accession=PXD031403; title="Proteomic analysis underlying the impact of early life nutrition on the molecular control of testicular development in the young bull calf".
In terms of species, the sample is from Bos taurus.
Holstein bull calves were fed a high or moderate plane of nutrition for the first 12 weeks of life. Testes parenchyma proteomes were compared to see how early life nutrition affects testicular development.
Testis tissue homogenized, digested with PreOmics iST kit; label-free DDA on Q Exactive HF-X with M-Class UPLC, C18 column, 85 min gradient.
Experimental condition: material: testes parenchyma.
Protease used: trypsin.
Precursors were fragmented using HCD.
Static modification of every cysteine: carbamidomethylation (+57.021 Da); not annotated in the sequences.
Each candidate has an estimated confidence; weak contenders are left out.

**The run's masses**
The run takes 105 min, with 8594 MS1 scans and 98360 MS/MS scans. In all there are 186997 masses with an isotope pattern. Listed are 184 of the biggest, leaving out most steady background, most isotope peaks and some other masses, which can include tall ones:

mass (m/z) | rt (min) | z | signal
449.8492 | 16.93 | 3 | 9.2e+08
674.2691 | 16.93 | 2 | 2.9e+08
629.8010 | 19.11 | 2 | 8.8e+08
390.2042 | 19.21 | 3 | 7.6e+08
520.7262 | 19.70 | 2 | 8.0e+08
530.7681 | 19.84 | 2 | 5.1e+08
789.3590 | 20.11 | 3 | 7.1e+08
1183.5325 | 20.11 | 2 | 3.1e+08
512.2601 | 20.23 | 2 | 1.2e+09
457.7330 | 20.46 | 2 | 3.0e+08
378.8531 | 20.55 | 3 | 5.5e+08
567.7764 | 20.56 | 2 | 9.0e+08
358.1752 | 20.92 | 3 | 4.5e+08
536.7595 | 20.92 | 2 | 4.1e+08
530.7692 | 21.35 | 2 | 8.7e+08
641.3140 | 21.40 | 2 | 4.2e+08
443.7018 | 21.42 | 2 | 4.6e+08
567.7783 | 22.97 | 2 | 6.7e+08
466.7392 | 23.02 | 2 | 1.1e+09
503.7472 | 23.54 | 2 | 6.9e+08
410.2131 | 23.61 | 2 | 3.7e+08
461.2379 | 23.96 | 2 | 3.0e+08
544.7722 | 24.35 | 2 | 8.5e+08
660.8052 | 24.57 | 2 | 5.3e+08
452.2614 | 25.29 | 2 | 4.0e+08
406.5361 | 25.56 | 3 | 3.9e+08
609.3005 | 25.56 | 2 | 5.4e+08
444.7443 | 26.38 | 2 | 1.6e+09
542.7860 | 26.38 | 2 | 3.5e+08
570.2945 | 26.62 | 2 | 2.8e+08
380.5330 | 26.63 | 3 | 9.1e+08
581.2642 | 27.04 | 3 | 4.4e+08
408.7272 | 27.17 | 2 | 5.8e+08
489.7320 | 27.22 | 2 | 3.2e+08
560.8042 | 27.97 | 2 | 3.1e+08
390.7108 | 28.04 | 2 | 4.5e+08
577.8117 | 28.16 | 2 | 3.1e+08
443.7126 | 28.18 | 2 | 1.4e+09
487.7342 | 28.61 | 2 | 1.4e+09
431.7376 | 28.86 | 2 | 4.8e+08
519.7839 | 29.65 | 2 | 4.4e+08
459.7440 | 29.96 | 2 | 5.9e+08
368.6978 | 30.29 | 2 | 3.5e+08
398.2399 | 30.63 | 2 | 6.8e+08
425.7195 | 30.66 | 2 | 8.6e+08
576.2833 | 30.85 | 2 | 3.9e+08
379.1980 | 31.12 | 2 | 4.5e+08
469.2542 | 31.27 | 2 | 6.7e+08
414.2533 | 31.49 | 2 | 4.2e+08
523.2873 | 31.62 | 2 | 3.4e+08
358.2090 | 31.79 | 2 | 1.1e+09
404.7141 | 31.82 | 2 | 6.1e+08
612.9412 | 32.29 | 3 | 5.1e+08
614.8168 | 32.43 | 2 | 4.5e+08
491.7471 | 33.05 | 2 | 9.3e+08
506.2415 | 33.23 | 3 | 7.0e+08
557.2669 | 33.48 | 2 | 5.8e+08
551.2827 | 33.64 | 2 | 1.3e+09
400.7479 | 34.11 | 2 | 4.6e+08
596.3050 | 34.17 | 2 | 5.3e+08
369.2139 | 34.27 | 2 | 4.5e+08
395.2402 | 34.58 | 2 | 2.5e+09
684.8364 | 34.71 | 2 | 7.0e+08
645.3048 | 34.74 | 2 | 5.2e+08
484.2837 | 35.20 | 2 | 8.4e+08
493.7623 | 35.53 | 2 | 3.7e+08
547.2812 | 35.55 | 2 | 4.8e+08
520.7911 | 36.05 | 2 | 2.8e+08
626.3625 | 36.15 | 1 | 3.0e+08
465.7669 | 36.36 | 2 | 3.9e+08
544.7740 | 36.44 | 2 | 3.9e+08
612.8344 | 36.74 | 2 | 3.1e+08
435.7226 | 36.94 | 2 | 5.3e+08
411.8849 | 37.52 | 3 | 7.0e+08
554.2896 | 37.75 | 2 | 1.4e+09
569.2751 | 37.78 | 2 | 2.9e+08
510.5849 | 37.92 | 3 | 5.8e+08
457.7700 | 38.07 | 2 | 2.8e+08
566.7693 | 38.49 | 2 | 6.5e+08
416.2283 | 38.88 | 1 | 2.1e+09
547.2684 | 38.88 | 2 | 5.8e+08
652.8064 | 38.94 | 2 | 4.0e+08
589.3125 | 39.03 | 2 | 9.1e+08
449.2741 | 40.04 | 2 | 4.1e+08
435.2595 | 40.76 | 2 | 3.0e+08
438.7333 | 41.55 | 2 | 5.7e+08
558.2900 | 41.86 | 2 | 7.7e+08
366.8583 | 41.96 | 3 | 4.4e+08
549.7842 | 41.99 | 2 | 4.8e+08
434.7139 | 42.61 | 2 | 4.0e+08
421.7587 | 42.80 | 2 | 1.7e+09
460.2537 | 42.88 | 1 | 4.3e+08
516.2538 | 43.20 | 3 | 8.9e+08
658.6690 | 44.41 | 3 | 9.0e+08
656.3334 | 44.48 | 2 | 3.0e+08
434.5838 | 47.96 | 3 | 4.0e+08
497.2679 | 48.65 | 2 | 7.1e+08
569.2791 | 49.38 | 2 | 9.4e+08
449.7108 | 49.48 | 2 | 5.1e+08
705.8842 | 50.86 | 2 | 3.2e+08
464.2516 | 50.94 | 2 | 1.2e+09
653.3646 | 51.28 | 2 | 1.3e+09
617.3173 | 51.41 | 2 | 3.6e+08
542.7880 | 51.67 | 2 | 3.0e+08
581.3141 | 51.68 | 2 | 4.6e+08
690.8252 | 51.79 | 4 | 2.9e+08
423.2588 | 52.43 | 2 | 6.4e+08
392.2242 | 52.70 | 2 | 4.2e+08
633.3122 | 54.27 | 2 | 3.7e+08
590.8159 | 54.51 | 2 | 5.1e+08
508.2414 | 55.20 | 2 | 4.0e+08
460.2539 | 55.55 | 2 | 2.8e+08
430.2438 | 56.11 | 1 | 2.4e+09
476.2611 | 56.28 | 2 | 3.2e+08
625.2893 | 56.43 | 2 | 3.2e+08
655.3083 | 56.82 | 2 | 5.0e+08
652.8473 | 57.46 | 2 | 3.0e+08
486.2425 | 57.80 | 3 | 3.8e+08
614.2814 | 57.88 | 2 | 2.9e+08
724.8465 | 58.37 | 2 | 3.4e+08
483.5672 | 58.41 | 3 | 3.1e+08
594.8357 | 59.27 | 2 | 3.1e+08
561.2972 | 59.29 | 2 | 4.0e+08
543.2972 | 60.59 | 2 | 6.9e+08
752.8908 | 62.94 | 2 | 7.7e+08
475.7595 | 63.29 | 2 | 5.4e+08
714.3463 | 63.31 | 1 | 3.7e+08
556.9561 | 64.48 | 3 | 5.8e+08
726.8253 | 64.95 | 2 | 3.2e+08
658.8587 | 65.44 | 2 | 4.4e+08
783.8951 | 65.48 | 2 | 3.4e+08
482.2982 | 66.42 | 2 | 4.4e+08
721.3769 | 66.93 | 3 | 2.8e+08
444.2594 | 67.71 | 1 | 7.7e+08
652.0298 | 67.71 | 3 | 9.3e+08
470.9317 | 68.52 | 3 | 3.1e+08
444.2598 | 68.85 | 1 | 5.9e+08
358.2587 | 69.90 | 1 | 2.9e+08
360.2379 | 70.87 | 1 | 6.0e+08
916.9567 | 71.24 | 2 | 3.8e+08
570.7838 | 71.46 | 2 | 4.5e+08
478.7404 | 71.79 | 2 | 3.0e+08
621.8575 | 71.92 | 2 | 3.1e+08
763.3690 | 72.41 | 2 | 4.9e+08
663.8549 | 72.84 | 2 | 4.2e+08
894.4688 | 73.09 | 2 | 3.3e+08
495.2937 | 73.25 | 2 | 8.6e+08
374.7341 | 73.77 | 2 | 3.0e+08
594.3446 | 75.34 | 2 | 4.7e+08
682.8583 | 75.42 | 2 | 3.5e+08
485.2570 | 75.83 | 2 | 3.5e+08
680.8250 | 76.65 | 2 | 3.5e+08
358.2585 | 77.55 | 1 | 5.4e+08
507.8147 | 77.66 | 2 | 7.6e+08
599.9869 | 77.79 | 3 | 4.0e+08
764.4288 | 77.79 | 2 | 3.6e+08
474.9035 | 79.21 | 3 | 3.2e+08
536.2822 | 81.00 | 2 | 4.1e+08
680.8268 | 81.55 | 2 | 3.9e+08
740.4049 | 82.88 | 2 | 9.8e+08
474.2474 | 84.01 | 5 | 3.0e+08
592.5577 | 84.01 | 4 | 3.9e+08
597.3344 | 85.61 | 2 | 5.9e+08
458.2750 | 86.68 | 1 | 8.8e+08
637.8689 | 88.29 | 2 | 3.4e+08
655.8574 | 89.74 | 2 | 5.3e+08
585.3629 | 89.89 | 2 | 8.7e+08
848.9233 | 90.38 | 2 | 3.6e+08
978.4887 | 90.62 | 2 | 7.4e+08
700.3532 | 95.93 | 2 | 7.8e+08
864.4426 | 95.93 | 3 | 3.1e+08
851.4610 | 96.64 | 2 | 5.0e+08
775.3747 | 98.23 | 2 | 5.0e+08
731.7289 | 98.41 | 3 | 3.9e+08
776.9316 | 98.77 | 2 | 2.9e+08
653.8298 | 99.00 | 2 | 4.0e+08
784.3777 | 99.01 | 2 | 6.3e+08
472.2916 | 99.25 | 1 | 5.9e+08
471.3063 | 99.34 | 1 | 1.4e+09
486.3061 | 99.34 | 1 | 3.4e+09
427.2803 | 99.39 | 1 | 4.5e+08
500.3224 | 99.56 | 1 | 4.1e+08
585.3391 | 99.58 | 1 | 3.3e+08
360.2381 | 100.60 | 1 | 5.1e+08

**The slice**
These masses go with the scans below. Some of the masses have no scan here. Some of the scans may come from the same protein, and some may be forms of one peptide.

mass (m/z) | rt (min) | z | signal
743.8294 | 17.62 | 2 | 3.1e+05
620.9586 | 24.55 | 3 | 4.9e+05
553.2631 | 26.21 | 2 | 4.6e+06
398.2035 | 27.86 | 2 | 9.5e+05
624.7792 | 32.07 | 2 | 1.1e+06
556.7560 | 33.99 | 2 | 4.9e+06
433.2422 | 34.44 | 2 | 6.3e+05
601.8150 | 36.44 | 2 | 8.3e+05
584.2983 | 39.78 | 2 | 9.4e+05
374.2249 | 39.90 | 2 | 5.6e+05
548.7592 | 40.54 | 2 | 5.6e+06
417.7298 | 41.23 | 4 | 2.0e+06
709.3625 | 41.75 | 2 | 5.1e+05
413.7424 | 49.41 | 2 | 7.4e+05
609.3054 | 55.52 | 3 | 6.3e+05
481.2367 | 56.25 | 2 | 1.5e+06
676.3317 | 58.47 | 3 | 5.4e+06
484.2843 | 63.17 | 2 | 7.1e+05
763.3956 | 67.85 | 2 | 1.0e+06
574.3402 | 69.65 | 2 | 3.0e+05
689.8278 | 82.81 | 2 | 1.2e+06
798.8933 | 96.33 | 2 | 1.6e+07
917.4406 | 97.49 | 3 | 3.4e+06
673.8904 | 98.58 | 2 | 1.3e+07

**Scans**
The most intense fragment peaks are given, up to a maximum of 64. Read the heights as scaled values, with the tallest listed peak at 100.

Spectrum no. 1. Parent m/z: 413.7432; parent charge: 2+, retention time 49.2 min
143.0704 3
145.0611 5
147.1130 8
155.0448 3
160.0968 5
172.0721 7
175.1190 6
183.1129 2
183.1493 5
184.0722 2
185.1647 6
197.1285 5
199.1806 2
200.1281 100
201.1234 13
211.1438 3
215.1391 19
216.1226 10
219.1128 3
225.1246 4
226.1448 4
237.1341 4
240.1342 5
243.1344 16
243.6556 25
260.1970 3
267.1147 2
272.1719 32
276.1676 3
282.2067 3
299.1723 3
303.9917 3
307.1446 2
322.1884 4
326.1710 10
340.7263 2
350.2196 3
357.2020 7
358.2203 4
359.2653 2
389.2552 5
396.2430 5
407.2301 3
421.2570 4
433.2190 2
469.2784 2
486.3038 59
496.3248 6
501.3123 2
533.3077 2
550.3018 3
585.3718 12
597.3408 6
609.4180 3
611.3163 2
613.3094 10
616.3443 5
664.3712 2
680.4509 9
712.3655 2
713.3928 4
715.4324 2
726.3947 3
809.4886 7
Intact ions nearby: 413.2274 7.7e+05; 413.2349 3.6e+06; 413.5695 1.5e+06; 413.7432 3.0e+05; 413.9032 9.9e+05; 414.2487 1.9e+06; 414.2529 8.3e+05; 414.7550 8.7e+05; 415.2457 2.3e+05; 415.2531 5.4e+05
Ranked matches:
* LPDVLNR, 90%
Fragment annotation:
326.1710: b3
357.2020: y6++
175.1190: y1
183.1493: a2
616.3443: y5
713.3928: y6
407.2301: b4-H2O
211.1438: b2
501.3123: y4

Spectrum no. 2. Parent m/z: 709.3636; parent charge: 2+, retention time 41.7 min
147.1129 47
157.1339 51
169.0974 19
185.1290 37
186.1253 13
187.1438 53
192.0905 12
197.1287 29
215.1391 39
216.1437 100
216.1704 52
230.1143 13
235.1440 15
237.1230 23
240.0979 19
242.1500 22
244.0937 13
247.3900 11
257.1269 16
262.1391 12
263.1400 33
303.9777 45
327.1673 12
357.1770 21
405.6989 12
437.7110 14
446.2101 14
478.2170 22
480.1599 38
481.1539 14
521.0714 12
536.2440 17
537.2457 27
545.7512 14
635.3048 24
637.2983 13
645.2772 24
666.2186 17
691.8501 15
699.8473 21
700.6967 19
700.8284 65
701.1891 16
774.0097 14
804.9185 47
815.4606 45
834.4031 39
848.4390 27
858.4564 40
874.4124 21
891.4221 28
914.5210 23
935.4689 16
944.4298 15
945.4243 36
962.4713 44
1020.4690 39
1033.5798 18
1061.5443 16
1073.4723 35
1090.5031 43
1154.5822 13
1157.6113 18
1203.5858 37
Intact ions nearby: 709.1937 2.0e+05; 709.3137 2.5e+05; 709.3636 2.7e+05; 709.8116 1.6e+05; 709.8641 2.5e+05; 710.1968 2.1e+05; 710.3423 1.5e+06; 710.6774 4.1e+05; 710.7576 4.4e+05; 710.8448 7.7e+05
Ranked matches:
* ITIQQNELSEDK, 90%
Fragment annotation:
187.1438: a2
147.1129: y1
1090.5031: y9
215.1391: b2
1203.5858: y10
945.4243: y8-NH3
1073.4723: y9-NH3
197.1287: b2-H2O
537.2457: y9-NH3++
478.2170: y4
357.1770: int(NEL)
944.4298: y8-H2O
545.7512: y9++
262.1391: y2

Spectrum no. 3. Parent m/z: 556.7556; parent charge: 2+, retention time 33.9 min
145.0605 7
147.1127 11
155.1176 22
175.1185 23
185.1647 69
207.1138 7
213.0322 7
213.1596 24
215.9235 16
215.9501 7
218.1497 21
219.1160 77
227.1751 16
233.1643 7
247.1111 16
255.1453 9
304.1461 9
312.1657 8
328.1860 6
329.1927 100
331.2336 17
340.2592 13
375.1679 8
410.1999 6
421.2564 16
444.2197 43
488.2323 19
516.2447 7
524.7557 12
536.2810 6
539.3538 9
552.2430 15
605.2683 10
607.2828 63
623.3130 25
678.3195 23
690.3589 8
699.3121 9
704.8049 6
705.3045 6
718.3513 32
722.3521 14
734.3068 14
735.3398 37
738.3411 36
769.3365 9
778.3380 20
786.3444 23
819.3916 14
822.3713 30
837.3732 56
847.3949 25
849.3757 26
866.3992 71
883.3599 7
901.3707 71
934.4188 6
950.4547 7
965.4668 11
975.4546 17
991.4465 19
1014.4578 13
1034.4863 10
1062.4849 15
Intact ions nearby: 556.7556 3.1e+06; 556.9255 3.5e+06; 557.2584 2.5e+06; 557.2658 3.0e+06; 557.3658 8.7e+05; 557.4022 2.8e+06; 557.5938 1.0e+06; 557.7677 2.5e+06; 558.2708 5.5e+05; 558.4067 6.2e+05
Ranked matches:
* M(ox)VQDSDFVR, 99%
Fragment annotation:
219.1160: a2
866.3992: y7
738.3411: y6
849.3757: y7-NH3
623.3130: y5
175.1185: y1
247.1111: b2
421.2564: y3
524.7557: precursor-CH4SO++
965.4668: y8
375.1679: b3
536.2810: y4
Another precursor seems to contribute: IFRDGEESGAYDGPR (3+, m/z 556.93): y3 329.1927, y4 444.2197, y5 607.2828, y6 678.3195, b6 718.3513, y7 735.3398, y8 822.3713, b7 847.3949, b8 934.4188, b9 991.4465, b10 1062.4849

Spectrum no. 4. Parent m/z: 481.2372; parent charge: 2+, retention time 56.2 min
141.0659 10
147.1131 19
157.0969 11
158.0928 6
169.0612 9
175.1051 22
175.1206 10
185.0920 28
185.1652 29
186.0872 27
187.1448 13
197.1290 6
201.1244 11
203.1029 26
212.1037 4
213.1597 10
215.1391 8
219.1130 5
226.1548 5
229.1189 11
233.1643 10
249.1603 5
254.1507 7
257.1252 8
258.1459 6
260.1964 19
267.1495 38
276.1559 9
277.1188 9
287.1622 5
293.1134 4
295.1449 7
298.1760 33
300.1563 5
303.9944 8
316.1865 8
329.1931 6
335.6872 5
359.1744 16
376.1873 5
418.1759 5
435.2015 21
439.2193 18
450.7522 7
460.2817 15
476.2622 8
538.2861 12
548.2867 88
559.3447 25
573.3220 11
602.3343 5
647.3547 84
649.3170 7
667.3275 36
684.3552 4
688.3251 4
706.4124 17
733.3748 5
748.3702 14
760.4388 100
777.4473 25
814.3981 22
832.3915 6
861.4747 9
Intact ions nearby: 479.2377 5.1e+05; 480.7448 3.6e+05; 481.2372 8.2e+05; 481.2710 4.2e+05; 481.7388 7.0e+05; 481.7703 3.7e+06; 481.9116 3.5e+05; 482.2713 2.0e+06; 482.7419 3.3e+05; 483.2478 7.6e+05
Ranked matches:
* FFEVYEK, 99%
Fragment annotation:
267.1495: a2
667.3275: y5
814.3981: y6
147.1131: y1
439.2193: y3
538.2861: y4
276.1559: y2
649.3170: y5-H2O
295.1449: b2
258.1459: y2-H2O
Another precursor seems to contribute: ANAFVAELK (2+, m/z 481.77): b2 186.0872, b3 257.1252, y2 260.1964, y5 559.3447, y6 706.4124, y7 777.4473

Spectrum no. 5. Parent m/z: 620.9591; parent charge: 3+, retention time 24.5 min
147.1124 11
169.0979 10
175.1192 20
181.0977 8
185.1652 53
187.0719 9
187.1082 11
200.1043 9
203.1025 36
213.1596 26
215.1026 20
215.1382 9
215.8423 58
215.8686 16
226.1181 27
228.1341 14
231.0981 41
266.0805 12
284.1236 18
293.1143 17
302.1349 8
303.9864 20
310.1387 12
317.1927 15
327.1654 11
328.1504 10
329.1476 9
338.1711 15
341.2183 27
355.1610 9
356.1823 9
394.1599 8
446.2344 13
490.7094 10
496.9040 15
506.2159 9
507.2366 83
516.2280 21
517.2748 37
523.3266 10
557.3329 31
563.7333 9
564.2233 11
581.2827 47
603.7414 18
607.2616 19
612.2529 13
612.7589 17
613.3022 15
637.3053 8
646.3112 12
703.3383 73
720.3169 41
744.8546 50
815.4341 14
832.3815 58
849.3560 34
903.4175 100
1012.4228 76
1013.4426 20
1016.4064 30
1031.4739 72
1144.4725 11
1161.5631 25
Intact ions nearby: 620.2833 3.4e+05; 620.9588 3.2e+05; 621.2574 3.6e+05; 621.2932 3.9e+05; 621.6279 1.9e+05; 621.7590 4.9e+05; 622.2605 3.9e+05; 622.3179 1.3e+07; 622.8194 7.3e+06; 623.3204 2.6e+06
Ranked matches:
* VDSAPTEPPSHSGTTSYK, 90%
Fragment annotation:
744.8546: y14++
581.2827: y11++
1161.5631: y11
215.1026: b2
284.1236: b3-H2O
187.1082: a2
147.1124: y1
355.1610: b4-H2O
302.1349: b3
Another precursor seems to contribute: TEYEVDSEDR (2+, m/z 621.76): y1 175.1192, b2 231.0981, b3 394.1599, y6 720.3169, y7 849.3560, y8 1012.4228

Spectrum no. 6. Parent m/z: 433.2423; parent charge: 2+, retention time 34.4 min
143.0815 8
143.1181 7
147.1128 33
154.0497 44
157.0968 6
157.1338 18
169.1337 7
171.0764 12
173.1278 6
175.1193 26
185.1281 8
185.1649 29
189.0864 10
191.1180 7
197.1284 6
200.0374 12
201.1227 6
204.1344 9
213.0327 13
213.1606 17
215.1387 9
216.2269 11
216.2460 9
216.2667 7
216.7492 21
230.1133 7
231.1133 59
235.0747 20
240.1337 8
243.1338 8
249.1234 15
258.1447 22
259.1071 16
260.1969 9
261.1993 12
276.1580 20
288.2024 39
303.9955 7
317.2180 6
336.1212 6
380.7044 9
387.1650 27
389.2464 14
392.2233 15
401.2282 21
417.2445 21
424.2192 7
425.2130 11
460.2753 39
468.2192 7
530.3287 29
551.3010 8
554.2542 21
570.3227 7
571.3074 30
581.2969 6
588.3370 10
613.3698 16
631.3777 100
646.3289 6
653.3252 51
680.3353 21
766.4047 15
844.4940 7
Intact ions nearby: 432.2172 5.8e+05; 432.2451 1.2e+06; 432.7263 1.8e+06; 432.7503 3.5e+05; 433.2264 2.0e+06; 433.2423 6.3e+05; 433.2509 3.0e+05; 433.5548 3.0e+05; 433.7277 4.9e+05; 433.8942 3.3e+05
Ranked matches:
* VLVESYR, 85%
Fragment annotation:
653.3252: y5
185.1649: a2
175.1193: y1
554.2542: y4
213.1606: b2
766.4047: y6
425.2130: y3

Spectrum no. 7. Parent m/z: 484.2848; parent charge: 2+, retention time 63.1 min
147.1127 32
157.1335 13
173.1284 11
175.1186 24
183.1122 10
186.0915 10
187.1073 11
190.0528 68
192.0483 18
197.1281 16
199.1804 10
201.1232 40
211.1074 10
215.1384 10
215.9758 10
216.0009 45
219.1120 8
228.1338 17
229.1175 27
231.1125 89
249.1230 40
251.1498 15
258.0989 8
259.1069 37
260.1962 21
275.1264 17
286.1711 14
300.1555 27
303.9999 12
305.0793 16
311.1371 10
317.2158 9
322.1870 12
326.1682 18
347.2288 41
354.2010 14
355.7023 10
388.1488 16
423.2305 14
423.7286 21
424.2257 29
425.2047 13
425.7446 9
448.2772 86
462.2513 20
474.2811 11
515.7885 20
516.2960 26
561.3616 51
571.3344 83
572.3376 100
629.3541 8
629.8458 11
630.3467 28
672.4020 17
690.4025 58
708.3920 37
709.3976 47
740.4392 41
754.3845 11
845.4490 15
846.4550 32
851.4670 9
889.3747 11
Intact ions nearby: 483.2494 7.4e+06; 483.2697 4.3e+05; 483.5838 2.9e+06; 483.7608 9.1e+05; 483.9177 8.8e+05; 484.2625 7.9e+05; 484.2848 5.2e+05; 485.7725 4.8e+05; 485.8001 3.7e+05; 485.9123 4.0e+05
Ranked matches:
* VQYFLVAK, 75%
Fragment annotation:
740.4392: y6
201.1232: y2-NH3
147.1127: y1
228.1338: b2
211.1074: b2-NH3
851.4670: y7-NH3
317.2158: y3

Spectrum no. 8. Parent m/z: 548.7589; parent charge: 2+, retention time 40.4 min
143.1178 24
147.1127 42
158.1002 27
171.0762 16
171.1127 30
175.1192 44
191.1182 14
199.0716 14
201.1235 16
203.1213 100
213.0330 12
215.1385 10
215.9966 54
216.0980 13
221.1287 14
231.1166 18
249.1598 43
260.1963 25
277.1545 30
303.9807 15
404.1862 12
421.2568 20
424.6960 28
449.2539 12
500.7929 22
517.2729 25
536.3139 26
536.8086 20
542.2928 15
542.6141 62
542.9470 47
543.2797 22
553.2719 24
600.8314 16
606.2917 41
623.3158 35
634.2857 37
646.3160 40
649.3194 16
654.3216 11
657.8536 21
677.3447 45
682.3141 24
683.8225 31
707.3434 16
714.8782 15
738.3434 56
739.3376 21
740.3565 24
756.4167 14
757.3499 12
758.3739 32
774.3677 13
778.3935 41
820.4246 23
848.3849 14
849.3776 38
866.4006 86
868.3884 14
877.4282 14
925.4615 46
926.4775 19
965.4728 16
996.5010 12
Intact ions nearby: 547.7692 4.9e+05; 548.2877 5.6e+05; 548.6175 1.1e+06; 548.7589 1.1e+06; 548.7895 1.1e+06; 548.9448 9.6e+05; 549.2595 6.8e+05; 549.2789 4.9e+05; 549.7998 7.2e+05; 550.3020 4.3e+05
Compared with scan 3, the neutral mass is about 15.99 Da lighter. The peaks in common include that scan's y1, y3, y5, y6, y7 and y8. Moved by the same mass: scan 3's b2 to 231.1166.
Ranked matches:
* MVQDSDFVR, 99%
Fragment annotation:
203.1213: a2
866.4006: y7
738.3434: y6
175.1192: y1
606.2917: y5-NH3
849.3776: y7-NH3
623.3158: y5
424.6960: y7-H2O++
421.2568: y3
231.1166: b2
965.4728: y8
848.3849: y7-H2O

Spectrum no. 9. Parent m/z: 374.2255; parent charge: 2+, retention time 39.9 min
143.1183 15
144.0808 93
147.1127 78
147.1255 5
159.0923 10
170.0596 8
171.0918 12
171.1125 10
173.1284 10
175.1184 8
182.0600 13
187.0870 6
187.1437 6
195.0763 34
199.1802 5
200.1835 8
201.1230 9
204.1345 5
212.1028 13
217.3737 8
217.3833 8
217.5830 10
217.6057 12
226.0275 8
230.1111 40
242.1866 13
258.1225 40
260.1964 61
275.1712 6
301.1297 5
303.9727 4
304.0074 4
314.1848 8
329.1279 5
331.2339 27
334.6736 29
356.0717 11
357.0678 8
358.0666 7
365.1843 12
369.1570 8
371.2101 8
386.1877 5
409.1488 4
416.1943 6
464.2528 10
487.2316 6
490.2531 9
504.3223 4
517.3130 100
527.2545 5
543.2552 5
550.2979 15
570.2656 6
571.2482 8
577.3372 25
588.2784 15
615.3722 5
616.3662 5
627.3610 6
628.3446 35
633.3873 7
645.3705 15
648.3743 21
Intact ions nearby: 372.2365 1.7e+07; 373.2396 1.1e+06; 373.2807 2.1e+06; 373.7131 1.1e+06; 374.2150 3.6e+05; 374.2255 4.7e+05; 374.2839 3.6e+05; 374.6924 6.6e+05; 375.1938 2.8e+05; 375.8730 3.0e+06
Ranked matches:
* VAIVSMK, 98%
Fragment annotation:
147.1127: y1
577.3372: y5
648.3743: y6
143.1183: a2
365.1843: y3
464.2528: y4
171.1125: b2

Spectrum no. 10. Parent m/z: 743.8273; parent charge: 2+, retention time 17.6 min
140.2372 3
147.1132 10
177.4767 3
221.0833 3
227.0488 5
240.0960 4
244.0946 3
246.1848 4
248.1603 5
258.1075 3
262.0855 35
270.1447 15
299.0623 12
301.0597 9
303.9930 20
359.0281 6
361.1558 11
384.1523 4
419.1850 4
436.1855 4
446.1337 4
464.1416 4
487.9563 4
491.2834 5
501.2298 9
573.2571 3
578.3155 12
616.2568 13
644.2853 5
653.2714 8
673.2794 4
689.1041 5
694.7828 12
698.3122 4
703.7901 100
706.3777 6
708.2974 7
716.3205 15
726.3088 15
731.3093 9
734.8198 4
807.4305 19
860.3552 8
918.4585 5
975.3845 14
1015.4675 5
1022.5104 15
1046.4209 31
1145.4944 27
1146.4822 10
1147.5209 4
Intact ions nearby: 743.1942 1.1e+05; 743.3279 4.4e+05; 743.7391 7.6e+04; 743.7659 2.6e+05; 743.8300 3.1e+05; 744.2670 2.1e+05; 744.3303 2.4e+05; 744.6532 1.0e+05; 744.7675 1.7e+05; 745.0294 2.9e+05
Ranked matches:
* QDNLEMEDEHVK, 90%
Fragment annotation:
975.3845: b8
147.1132: y1
731.3093: b6
860.3552: b7
734.8198: precursor-H2O++
246.1848: y2
244.0946: b2

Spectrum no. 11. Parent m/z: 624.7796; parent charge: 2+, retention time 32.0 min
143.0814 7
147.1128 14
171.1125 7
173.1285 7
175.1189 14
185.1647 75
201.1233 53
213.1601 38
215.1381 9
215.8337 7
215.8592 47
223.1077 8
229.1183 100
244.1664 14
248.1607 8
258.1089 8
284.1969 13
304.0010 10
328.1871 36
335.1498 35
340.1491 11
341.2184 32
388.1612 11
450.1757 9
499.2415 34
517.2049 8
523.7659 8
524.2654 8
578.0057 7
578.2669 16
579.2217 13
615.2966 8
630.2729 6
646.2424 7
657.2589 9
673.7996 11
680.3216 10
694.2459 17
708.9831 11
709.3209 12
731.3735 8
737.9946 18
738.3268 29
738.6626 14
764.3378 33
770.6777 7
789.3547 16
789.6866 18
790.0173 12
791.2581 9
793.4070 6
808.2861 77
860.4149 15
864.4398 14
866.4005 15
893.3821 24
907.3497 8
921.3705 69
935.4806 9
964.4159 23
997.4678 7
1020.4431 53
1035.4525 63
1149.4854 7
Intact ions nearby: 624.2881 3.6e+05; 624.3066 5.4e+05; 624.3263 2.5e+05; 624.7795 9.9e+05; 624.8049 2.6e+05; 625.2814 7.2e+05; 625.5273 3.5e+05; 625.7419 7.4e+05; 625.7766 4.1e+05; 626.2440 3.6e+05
Ranked matches:
* VEVLNDEDCR, 99%
Fragment annotation:
229.1183: b2
808.2861: y6
921.3705: y7
201.1233: a2
1020.4431: y8
328.1871: b3
335.1498: y2
694.2459: y5
175.1189: y1
579.2217: y4
791.2581: y6-NH3
450.1757: y3
1149.4854: y9

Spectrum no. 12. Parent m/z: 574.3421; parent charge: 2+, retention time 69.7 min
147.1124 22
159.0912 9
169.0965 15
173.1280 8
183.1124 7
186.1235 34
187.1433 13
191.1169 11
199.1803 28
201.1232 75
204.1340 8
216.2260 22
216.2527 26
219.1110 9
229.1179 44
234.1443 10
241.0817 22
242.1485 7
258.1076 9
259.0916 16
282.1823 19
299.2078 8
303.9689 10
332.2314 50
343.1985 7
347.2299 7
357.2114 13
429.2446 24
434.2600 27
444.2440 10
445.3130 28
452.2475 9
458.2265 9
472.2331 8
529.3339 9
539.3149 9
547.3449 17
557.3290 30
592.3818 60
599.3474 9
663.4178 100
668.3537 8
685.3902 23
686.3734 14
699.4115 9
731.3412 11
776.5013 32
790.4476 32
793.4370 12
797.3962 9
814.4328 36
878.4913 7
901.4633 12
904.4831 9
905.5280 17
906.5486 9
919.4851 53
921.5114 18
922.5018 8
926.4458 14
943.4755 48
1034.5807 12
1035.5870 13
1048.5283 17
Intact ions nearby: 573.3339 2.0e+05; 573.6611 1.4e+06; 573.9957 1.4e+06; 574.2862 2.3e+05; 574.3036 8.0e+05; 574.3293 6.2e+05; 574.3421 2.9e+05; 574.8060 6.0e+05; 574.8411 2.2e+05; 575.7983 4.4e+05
Ranked matches:
* LLQDYGLVVK, 90%
Fragment annotation:
199.1803: a2
147.1124: y1
921.5114: y8
1035.5870: y9 isotope
793.4370: y7
1034.5807: y9
904.4831: y8-NH3
452.2475: b4-H2O

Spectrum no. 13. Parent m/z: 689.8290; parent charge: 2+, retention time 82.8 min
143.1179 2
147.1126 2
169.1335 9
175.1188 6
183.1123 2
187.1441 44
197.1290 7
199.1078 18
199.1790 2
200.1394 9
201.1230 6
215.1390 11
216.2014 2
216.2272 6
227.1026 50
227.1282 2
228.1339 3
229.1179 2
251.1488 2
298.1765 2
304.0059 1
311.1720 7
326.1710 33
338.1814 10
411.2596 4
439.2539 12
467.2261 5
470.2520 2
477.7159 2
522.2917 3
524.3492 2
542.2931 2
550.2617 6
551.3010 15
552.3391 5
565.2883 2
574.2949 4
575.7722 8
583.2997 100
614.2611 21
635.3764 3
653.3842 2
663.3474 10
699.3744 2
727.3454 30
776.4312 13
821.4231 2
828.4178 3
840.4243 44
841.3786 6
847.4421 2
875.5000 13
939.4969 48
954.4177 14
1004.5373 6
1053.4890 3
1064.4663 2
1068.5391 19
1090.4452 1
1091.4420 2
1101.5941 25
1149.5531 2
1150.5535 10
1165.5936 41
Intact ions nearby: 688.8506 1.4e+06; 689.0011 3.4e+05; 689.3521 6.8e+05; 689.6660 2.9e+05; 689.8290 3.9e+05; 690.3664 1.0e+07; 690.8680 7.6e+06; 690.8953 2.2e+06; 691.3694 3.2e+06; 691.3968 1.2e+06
Ranked matches:
* DIPVN(deam)PMCIYR, 55%
Fragment annotation:
326.1710: b3
954.4177: y7
338.1814: y2
575.7722: y9++
201.1230: a2
175.1188: y1
1053.4890: y8
298.1765: a3
477.7159: y7++
229.1179: b2

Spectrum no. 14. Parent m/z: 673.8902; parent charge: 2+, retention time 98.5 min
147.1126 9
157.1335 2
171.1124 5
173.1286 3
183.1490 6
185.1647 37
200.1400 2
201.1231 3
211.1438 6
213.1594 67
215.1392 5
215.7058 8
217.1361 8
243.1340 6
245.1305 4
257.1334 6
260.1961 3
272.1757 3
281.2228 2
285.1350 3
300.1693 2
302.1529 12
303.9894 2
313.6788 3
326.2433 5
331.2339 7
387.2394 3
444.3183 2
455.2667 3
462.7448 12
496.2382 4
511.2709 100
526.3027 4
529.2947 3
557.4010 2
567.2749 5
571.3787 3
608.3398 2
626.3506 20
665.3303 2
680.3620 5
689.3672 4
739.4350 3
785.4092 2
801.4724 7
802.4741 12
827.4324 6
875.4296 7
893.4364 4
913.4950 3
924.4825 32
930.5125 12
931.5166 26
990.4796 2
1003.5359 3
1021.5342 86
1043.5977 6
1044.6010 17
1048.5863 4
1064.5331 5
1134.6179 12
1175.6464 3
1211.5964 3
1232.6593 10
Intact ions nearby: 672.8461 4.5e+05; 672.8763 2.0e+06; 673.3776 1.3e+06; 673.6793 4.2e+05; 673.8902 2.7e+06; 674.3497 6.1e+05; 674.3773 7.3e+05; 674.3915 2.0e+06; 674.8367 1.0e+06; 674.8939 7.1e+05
Ranked matches:
* IVIPPFLAYGEK, 99%
Fragment annotation:
511.2709: y9++
1021.5342: y9
213.1594: b2
185.1647: a2
924.4825: y8
462.7448: y8++
1134.6179: y10
147.1126: y1
827.4324: y7
183.1490: int(IP-CO)
211.1438: int(IP)
567.2749: y5
680.3620: y6
326.2433: b3
689.3672: int(PPFLAY)
526.3027: int(PPFLA)
245.1305: int(PF)
496.2382: y4
455.2667: int(IPPF)
608.3398: y11-H2O++
Another precursor seems to contribute: LGMLEEDLLALK (2+, m/z 672.88): b2 171.1124, y2 260.1961, b3 302.1529, y3 331.2339, y4 444.3183, y5 557.4010, y7 801.4724, y8 930.5125, y9 1043.5977

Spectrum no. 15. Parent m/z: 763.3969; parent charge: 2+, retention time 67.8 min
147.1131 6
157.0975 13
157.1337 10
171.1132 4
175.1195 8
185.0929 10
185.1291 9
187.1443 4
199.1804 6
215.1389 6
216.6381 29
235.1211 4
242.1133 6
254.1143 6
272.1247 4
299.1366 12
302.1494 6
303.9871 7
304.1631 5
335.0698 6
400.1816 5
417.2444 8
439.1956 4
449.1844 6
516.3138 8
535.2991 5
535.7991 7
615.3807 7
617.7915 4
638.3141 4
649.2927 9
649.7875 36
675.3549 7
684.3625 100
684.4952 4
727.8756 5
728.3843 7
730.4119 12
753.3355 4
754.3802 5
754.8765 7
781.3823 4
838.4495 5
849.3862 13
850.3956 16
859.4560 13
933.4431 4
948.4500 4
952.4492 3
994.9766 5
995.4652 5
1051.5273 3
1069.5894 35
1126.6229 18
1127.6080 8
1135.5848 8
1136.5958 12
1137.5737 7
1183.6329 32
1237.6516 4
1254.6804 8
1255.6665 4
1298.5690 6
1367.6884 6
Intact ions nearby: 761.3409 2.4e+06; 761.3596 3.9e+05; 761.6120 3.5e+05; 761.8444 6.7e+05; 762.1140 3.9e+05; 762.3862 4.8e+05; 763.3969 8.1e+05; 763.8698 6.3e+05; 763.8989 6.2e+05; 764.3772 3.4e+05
Ranked matches:
* ASP(ox)AGGPLEDVVIER, 90%
Fragment annotation:
684.3625: y13++
1069.5894: y9
1183.6329: y11
1126.6229: y10
157.0975: int(P(ox)A-CO)
859.4560: y7
299.1366: int(P(ox)AGG)
730.4119: y6
185.0929: int(P(ox)A)
417.2444: y3
175.1195: y1
1254.6804: y12
516.3138: y4
615.3807: y5
754.8765: precursor-NH3++
675.3549: y13-H2O++
254.1143: b3-H2O
242.1133: int(P(ox)AG)
535.2991: y9++
304.1631: y2
400.1816: b5
727.8756: y14++
754.3802: precursor-H2O++
272.1247: b3
439.1956: b6-H2O
1237.6516: y12-NH3

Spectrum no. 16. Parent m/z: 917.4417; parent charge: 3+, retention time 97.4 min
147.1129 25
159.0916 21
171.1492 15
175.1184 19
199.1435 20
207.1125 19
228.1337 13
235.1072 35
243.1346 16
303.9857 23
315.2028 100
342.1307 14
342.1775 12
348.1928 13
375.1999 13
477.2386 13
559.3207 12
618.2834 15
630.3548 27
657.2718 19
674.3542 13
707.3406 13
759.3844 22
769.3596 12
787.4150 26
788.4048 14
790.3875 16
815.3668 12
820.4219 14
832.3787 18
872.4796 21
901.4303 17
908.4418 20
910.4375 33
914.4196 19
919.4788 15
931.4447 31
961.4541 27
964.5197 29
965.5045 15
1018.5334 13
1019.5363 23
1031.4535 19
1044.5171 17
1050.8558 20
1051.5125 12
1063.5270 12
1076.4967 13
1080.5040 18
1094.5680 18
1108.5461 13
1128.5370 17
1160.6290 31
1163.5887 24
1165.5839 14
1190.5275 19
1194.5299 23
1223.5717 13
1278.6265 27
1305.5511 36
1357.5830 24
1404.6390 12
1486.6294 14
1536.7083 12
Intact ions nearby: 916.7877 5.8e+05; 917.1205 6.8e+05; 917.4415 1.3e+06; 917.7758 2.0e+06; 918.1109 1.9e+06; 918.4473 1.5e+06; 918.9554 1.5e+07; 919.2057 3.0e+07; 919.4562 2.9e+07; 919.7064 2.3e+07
Ranked matches:
* SPLSDTLHLPVWVDNDGNCAALAER, 99%
Fragment annotation:
1305.5511: y12
1160.6290: b11
964.5197: b9
961.4541: y9
630.3548: y6
159.0916: imm. W
1190.5275: y11
175.1184: y1
790.3875: y7
375.1999: y3
1076.4967: y10
1404.6390: y13
559.3207: y5
Another precursor seems to contribute: VQNVEDFVPEDSLDGSFLEDTVPAK (3+, m/z 917.44): y1 147.1129, b2 228.1337, y3 315.2028, b3 342.1775, y7 759.3844, y8 872.4796, y9 1019.5363, y11 1163.5887, y12 1278.6265

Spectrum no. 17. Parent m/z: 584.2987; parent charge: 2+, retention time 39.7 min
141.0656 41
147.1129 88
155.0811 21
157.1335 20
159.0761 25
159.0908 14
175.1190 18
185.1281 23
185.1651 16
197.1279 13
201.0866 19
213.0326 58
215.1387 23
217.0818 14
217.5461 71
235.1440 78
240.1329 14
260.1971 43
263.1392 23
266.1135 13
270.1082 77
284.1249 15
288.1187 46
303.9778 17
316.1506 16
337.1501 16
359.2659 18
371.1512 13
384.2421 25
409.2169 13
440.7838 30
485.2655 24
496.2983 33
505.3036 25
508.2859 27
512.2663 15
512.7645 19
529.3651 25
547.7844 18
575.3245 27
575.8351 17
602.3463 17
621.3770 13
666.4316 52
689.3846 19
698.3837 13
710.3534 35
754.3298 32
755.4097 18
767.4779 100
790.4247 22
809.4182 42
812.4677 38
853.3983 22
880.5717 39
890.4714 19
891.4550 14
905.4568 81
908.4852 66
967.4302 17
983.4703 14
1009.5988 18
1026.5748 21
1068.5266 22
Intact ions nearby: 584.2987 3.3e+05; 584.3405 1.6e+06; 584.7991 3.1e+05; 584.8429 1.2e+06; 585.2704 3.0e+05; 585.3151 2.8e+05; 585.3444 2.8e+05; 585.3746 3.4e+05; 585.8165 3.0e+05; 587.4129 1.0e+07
Ranked matches:
* VYDTSLENVK, 99%
Fragment annotation:
147.1129: y1
905.4568: y8
235.1440: a2
263.1392: b2
790.4247: y7
1068.5266: y9
689.3846: y6
602.3463: y5

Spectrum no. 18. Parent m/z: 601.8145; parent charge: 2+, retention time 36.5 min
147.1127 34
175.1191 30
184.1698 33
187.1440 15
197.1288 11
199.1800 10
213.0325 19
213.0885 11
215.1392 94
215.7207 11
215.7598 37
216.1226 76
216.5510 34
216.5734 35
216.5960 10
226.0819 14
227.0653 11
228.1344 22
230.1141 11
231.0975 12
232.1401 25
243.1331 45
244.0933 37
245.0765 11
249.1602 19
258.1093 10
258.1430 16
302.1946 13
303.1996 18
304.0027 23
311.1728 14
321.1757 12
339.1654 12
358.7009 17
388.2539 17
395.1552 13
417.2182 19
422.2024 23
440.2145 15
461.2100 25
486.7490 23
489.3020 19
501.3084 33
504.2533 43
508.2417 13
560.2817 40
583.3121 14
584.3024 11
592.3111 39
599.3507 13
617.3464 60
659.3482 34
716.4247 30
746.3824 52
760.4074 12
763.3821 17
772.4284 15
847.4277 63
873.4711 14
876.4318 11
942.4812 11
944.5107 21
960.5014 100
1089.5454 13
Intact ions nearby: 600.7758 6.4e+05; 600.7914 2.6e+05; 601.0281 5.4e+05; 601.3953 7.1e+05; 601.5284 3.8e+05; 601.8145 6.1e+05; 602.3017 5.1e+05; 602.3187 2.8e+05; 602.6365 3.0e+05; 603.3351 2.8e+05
Ranked matches:
* LEDEVQTLQK, 99%
Fragment annotation:
960.5014: y8
215.1392: a2
243.1331: b2
147.1127: y1
716.4247: y6
489.3020: y4
388.2539: y3
258.1430: y2-NH3
599.3507: y5-H2O
1089.5454: y9
942.4812: y8-H2O

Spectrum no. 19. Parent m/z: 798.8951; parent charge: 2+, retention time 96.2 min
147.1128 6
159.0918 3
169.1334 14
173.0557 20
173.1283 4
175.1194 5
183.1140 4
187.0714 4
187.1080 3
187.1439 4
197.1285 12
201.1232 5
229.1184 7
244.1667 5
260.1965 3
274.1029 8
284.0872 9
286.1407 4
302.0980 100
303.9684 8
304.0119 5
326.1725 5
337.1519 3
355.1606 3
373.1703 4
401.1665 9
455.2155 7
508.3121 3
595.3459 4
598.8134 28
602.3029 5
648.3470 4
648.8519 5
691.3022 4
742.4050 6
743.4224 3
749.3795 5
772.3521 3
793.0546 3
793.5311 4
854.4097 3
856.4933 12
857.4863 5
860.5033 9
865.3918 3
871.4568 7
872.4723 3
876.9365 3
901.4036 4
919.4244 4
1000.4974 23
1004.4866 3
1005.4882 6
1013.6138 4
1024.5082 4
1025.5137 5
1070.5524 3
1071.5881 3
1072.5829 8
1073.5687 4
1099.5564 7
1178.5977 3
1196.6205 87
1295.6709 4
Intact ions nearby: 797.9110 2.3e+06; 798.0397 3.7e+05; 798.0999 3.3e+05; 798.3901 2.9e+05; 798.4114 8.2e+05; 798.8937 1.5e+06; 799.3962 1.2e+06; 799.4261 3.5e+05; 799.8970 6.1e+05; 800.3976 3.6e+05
Ranked matches:
* DGEVPVEEFSTFIK, 99%
Fragment annotation:
302.0980: b3
1196.6205: y10
598.8134: y10++
1000.4974: y8
173.0557: b2
169.1334: int(VP-CO)
197.1285: int(VP)
401.1665: b4
284.0872: b3-H2O
274.1029: a3
229.1184: int(EV)
1099.5564: y9
871.4568: y7
455.2155: int(PVEE)
147.1128: y1
201.1232: int(EV-CO)
326.1725: int(EVP)
648.8519: y11++ isotope
286.1407: int(GEV)
648.3470: y11++
373.1703: a4
595.3459: y5
187.0714: int(GE)
260.1965: y2
1178.5977: y10-H2O
508.3121: y4

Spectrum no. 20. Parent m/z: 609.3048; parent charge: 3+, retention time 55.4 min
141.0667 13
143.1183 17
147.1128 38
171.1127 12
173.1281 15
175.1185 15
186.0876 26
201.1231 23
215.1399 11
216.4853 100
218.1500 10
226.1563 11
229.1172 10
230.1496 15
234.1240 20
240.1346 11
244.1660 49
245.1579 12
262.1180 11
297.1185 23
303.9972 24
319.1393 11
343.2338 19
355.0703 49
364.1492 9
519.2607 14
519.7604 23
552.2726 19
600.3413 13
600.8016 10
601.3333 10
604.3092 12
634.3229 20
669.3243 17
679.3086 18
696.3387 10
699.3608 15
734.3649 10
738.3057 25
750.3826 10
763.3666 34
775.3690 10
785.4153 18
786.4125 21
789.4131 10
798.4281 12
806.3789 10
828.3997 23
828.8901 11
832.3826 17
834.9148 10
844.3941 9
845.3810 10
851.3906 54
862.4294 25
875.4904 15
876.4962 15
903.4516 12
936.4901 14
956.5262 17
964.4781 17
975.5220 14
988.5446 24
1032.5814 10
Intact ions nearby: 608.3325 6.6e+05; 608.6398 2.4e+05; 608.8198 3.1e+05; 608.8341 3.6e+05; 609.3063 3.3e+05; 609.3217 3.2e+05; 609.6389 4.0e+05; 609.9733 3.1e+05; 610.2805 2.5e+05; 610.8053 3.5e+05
Ranked matches:
* LHDEDQLLVEGM(ox)SVPK, 99%
Fragment annotation:
851.3906: b7
244.1660: y2
147.1128: y1
763.3666: y7
862.4294: y8
738.3057: b6
634.3229: y6
343.2338: y3
964.4781: b8
975.5220: y9
226.1563: y2-H2O

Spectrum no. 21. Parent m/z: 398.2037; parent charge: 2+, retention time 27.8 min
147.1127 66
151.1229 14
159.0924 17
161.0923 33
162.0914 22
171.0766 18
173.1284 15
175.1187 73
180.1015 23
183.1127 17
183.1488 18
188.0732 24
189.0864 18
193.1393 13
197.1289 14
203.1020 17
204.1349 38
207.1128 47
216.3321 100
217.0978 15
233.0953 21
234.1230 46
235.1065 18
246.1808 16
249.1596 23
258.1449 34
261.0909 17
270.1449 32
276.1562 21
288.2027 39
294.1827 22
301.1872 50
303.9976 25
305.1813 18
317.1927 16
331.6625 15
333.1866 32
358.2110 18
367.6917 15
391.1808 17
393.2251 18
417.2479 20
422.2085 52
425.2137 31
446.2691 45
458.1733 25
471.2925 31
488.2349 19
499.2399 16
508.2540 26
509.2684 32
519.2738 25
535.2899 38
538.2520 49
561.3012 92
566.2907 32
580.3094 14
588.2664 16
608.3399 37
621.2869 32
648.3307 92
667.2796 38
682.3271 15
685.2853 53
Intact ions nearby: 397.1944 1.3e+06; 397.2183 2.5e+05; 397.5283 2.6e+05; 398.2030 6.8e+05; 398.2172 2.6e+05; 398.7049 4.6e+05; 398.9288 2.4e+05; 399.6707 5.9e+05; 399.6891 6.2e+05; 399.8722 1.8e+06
Ranked matches:
* FSDITGR, 99%
Fragment annotation:
561.3012: y5
648.3307: y6
175.1187: y1
207.1128: a2
446.2691: y4
621.2869: b6
333.1866: y3
235.1065: b2
217.0978: b2-H2O

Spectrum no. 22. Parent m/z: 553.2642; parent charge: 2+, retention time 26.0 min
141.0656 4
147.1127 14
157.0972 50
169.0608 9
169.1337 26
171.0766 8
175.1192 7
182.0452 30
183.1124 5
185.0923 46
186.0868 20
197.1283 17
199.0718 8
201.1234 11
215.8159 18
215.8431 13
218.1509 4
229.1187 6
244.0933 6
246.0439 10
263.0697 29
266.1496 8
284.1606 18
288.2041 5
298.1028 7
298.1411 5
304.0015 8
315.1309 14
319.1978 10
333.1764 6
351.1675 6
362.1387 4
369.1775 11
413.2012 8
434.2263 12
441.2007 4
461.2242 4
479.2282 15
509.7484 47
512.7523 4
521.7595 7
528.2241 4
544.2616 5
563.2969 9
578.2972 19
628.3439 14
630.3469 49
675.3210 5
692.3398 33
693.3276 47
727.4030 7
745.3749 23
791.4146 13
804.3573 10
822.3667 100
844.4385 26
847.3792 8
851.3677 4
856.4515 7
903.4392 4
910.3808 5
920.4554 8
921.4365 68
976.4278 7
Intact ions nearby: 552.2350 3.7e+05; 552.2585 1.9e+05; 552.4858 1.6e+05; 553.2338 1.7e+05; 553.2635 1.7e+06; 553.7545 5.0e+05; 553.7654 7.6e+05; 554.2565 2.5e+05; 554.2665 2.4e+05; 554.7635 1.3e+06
Ranked matches:
* SPVEDVCTAK, 99%
Fragment annotation:
822.3667: y7
921.4365: y8
157.0972: a2
693.3276: y6
509.7484: y9++
185.0923: b2
169.1337: int(PV-CO)
578.2972: y5
284.1606: b3
197.1283: int(PV)
479.2282: y4
147.1127: y1
201.1234: y2-NH3
804.3573: y7-H2O
319.1978: y3
266.1496: b3-H2O
413.2012: b4
229.1187: int(VE)
544.2616: precursor-H2O++
461.2242: y8++
441.2007: int(PVED)
218.1509: y2

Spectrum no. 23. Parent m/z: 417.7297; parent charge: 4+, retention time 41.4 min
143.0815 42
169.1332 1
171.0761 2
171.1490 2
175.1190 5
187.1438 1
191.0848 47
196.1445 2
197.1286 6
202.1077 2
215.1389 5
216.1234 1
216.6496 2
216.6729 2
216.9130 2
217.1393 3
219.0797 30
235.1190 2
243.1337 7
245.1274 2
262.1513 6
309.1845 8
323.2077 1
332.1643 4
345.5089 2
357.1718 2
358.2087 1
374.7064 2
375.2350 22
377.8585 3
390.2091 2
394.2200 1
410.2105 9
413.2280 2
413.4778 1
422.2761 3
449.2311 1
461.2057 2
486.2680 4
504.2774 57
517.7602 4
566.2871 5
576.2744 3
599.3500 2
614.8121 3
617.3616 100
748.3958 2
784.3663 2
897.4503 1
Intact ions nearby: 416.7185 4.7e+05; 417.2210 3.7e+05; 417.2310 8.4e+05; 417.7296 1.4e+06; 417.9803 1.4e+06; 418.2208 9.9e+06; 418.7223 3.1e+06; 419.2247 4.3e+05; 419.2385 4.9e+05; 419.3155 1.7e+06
Ranked matches:
* QLVVPPHLAHGESGAR, 99%
Fragment annotation:
617.3616: b6-NH3
410.2105: y12+++
175.1190: y1
566.2871: y11++
517.7602: y10++
614.8121: y12++
576.2744: y6
422.2761: b4-H2O
377.8585: y11+++
784.3663: y8
390.2091: y4
357.1718: y7++
413.2280: precursor-H2O++++
345.5089: y10+++
413.4778: precursor-NH3++++
323.2077: b3-H2O
897.4503: y9
449.2311: y9++

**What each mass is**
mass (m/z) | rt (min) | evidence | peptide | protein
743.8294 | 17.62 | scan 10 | QDNLEMEDEHVK | NEK1
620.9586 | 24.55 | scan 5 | VDSAPTEPPSHSGTTSYK | LPIN2
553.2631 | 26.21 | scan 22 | SPVEDVCTAK | SERPINC1
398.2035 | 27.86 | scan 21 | FSDITGR | DYSF
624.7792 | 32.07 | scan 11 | VEVLNDEDCR | NXN
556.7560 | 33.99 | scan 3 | M(ox)VQDSDFVR | FKBP10
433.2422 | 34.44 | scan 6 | VLVESYR | NXN
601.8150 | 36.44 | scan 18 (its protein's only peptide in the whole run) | LEDEVQTLQK | MGC139004 protein (A7YWB9) (rests on one peptide)
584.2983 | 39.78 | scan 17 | VYDTSLENVK | DYSF
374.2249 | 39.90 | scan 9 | VAIVSMK | GNE
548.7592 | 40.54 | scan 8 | MVQDSDFVR | FKBP10
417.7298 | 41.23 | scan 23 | QLVVPPHLAHGESGAR | FKBP10
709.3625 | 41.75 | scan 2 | ITIQQNELSEDK | NEK1
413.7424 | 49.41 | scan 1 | LPDVLNR | GNE
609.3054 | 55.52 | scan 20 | LHDEDQLLVEGM(ox)SVPK | GNE
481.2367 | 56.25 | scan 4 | FFEVYEK | NEK1
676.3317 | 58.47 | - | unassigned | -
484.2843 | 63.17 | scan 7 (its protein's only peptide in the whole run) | VQYFLVAK (uncertain) | EPM2A, if the peptide is right (rests on one peptide)
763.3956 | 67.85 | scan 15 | ASP(ox)AGGPLEDVVIER | FKBP10
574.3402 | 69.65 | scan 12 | LLQDYGLVVK | EXD2
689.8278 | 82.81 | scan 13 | DIPVN(deam)PMCIYR (uncertain) | SERPINC1, if the peptide is right
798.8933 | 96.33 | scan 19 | DGEVPVEEFSTFIK | FKBP10
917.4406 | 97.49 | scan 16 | SPLSDTLHLPVWVDNDGNCAALAER | GNE
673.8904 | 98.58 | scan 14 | IVIPPFLAYGEK | FKBP10

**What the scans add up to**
- Scans 1, 9, 16 and 20: 4 peptides of Bifunctional UDP-N-acetylglucosamine 2-epimerase/N-acetylmannosamine kinase (GNE, A0AAA9TV55). These scans cover residues 125-131, 451-457, 532-556 and 633-648 of its 752 residues.
- Scans 2, 4 and 10: 3 peptides of non-specific serine/threonine protein kinase (NEK1, A0AAA9TSB6). These scans cover residues 922-933, 1057-1068 and 1183-1189 of its 1250 residues.
- Scans 3, 8, 14, 15, 19 and 23: 5 peptides of Peptidyl-prolyl cis-trans isomerase FKBP10 (FKBP10, Q2HJ89). These scans cover residues 35-49, 171-179, 230-241, 454-469 and 515-528 of its 583 residues.
- Scans 6 and 11: 2 peptides of Nucleoredoxin (NXN, A6QLU8). These scans cover residues 214-220 and 294-303 of its 435 residues.
- Scans 17 and 21: 2 peptides of Dysferlin (DYSF, A6QQP7). These scans cover residues 906-912 and 1531-1540 of its 2107 residues.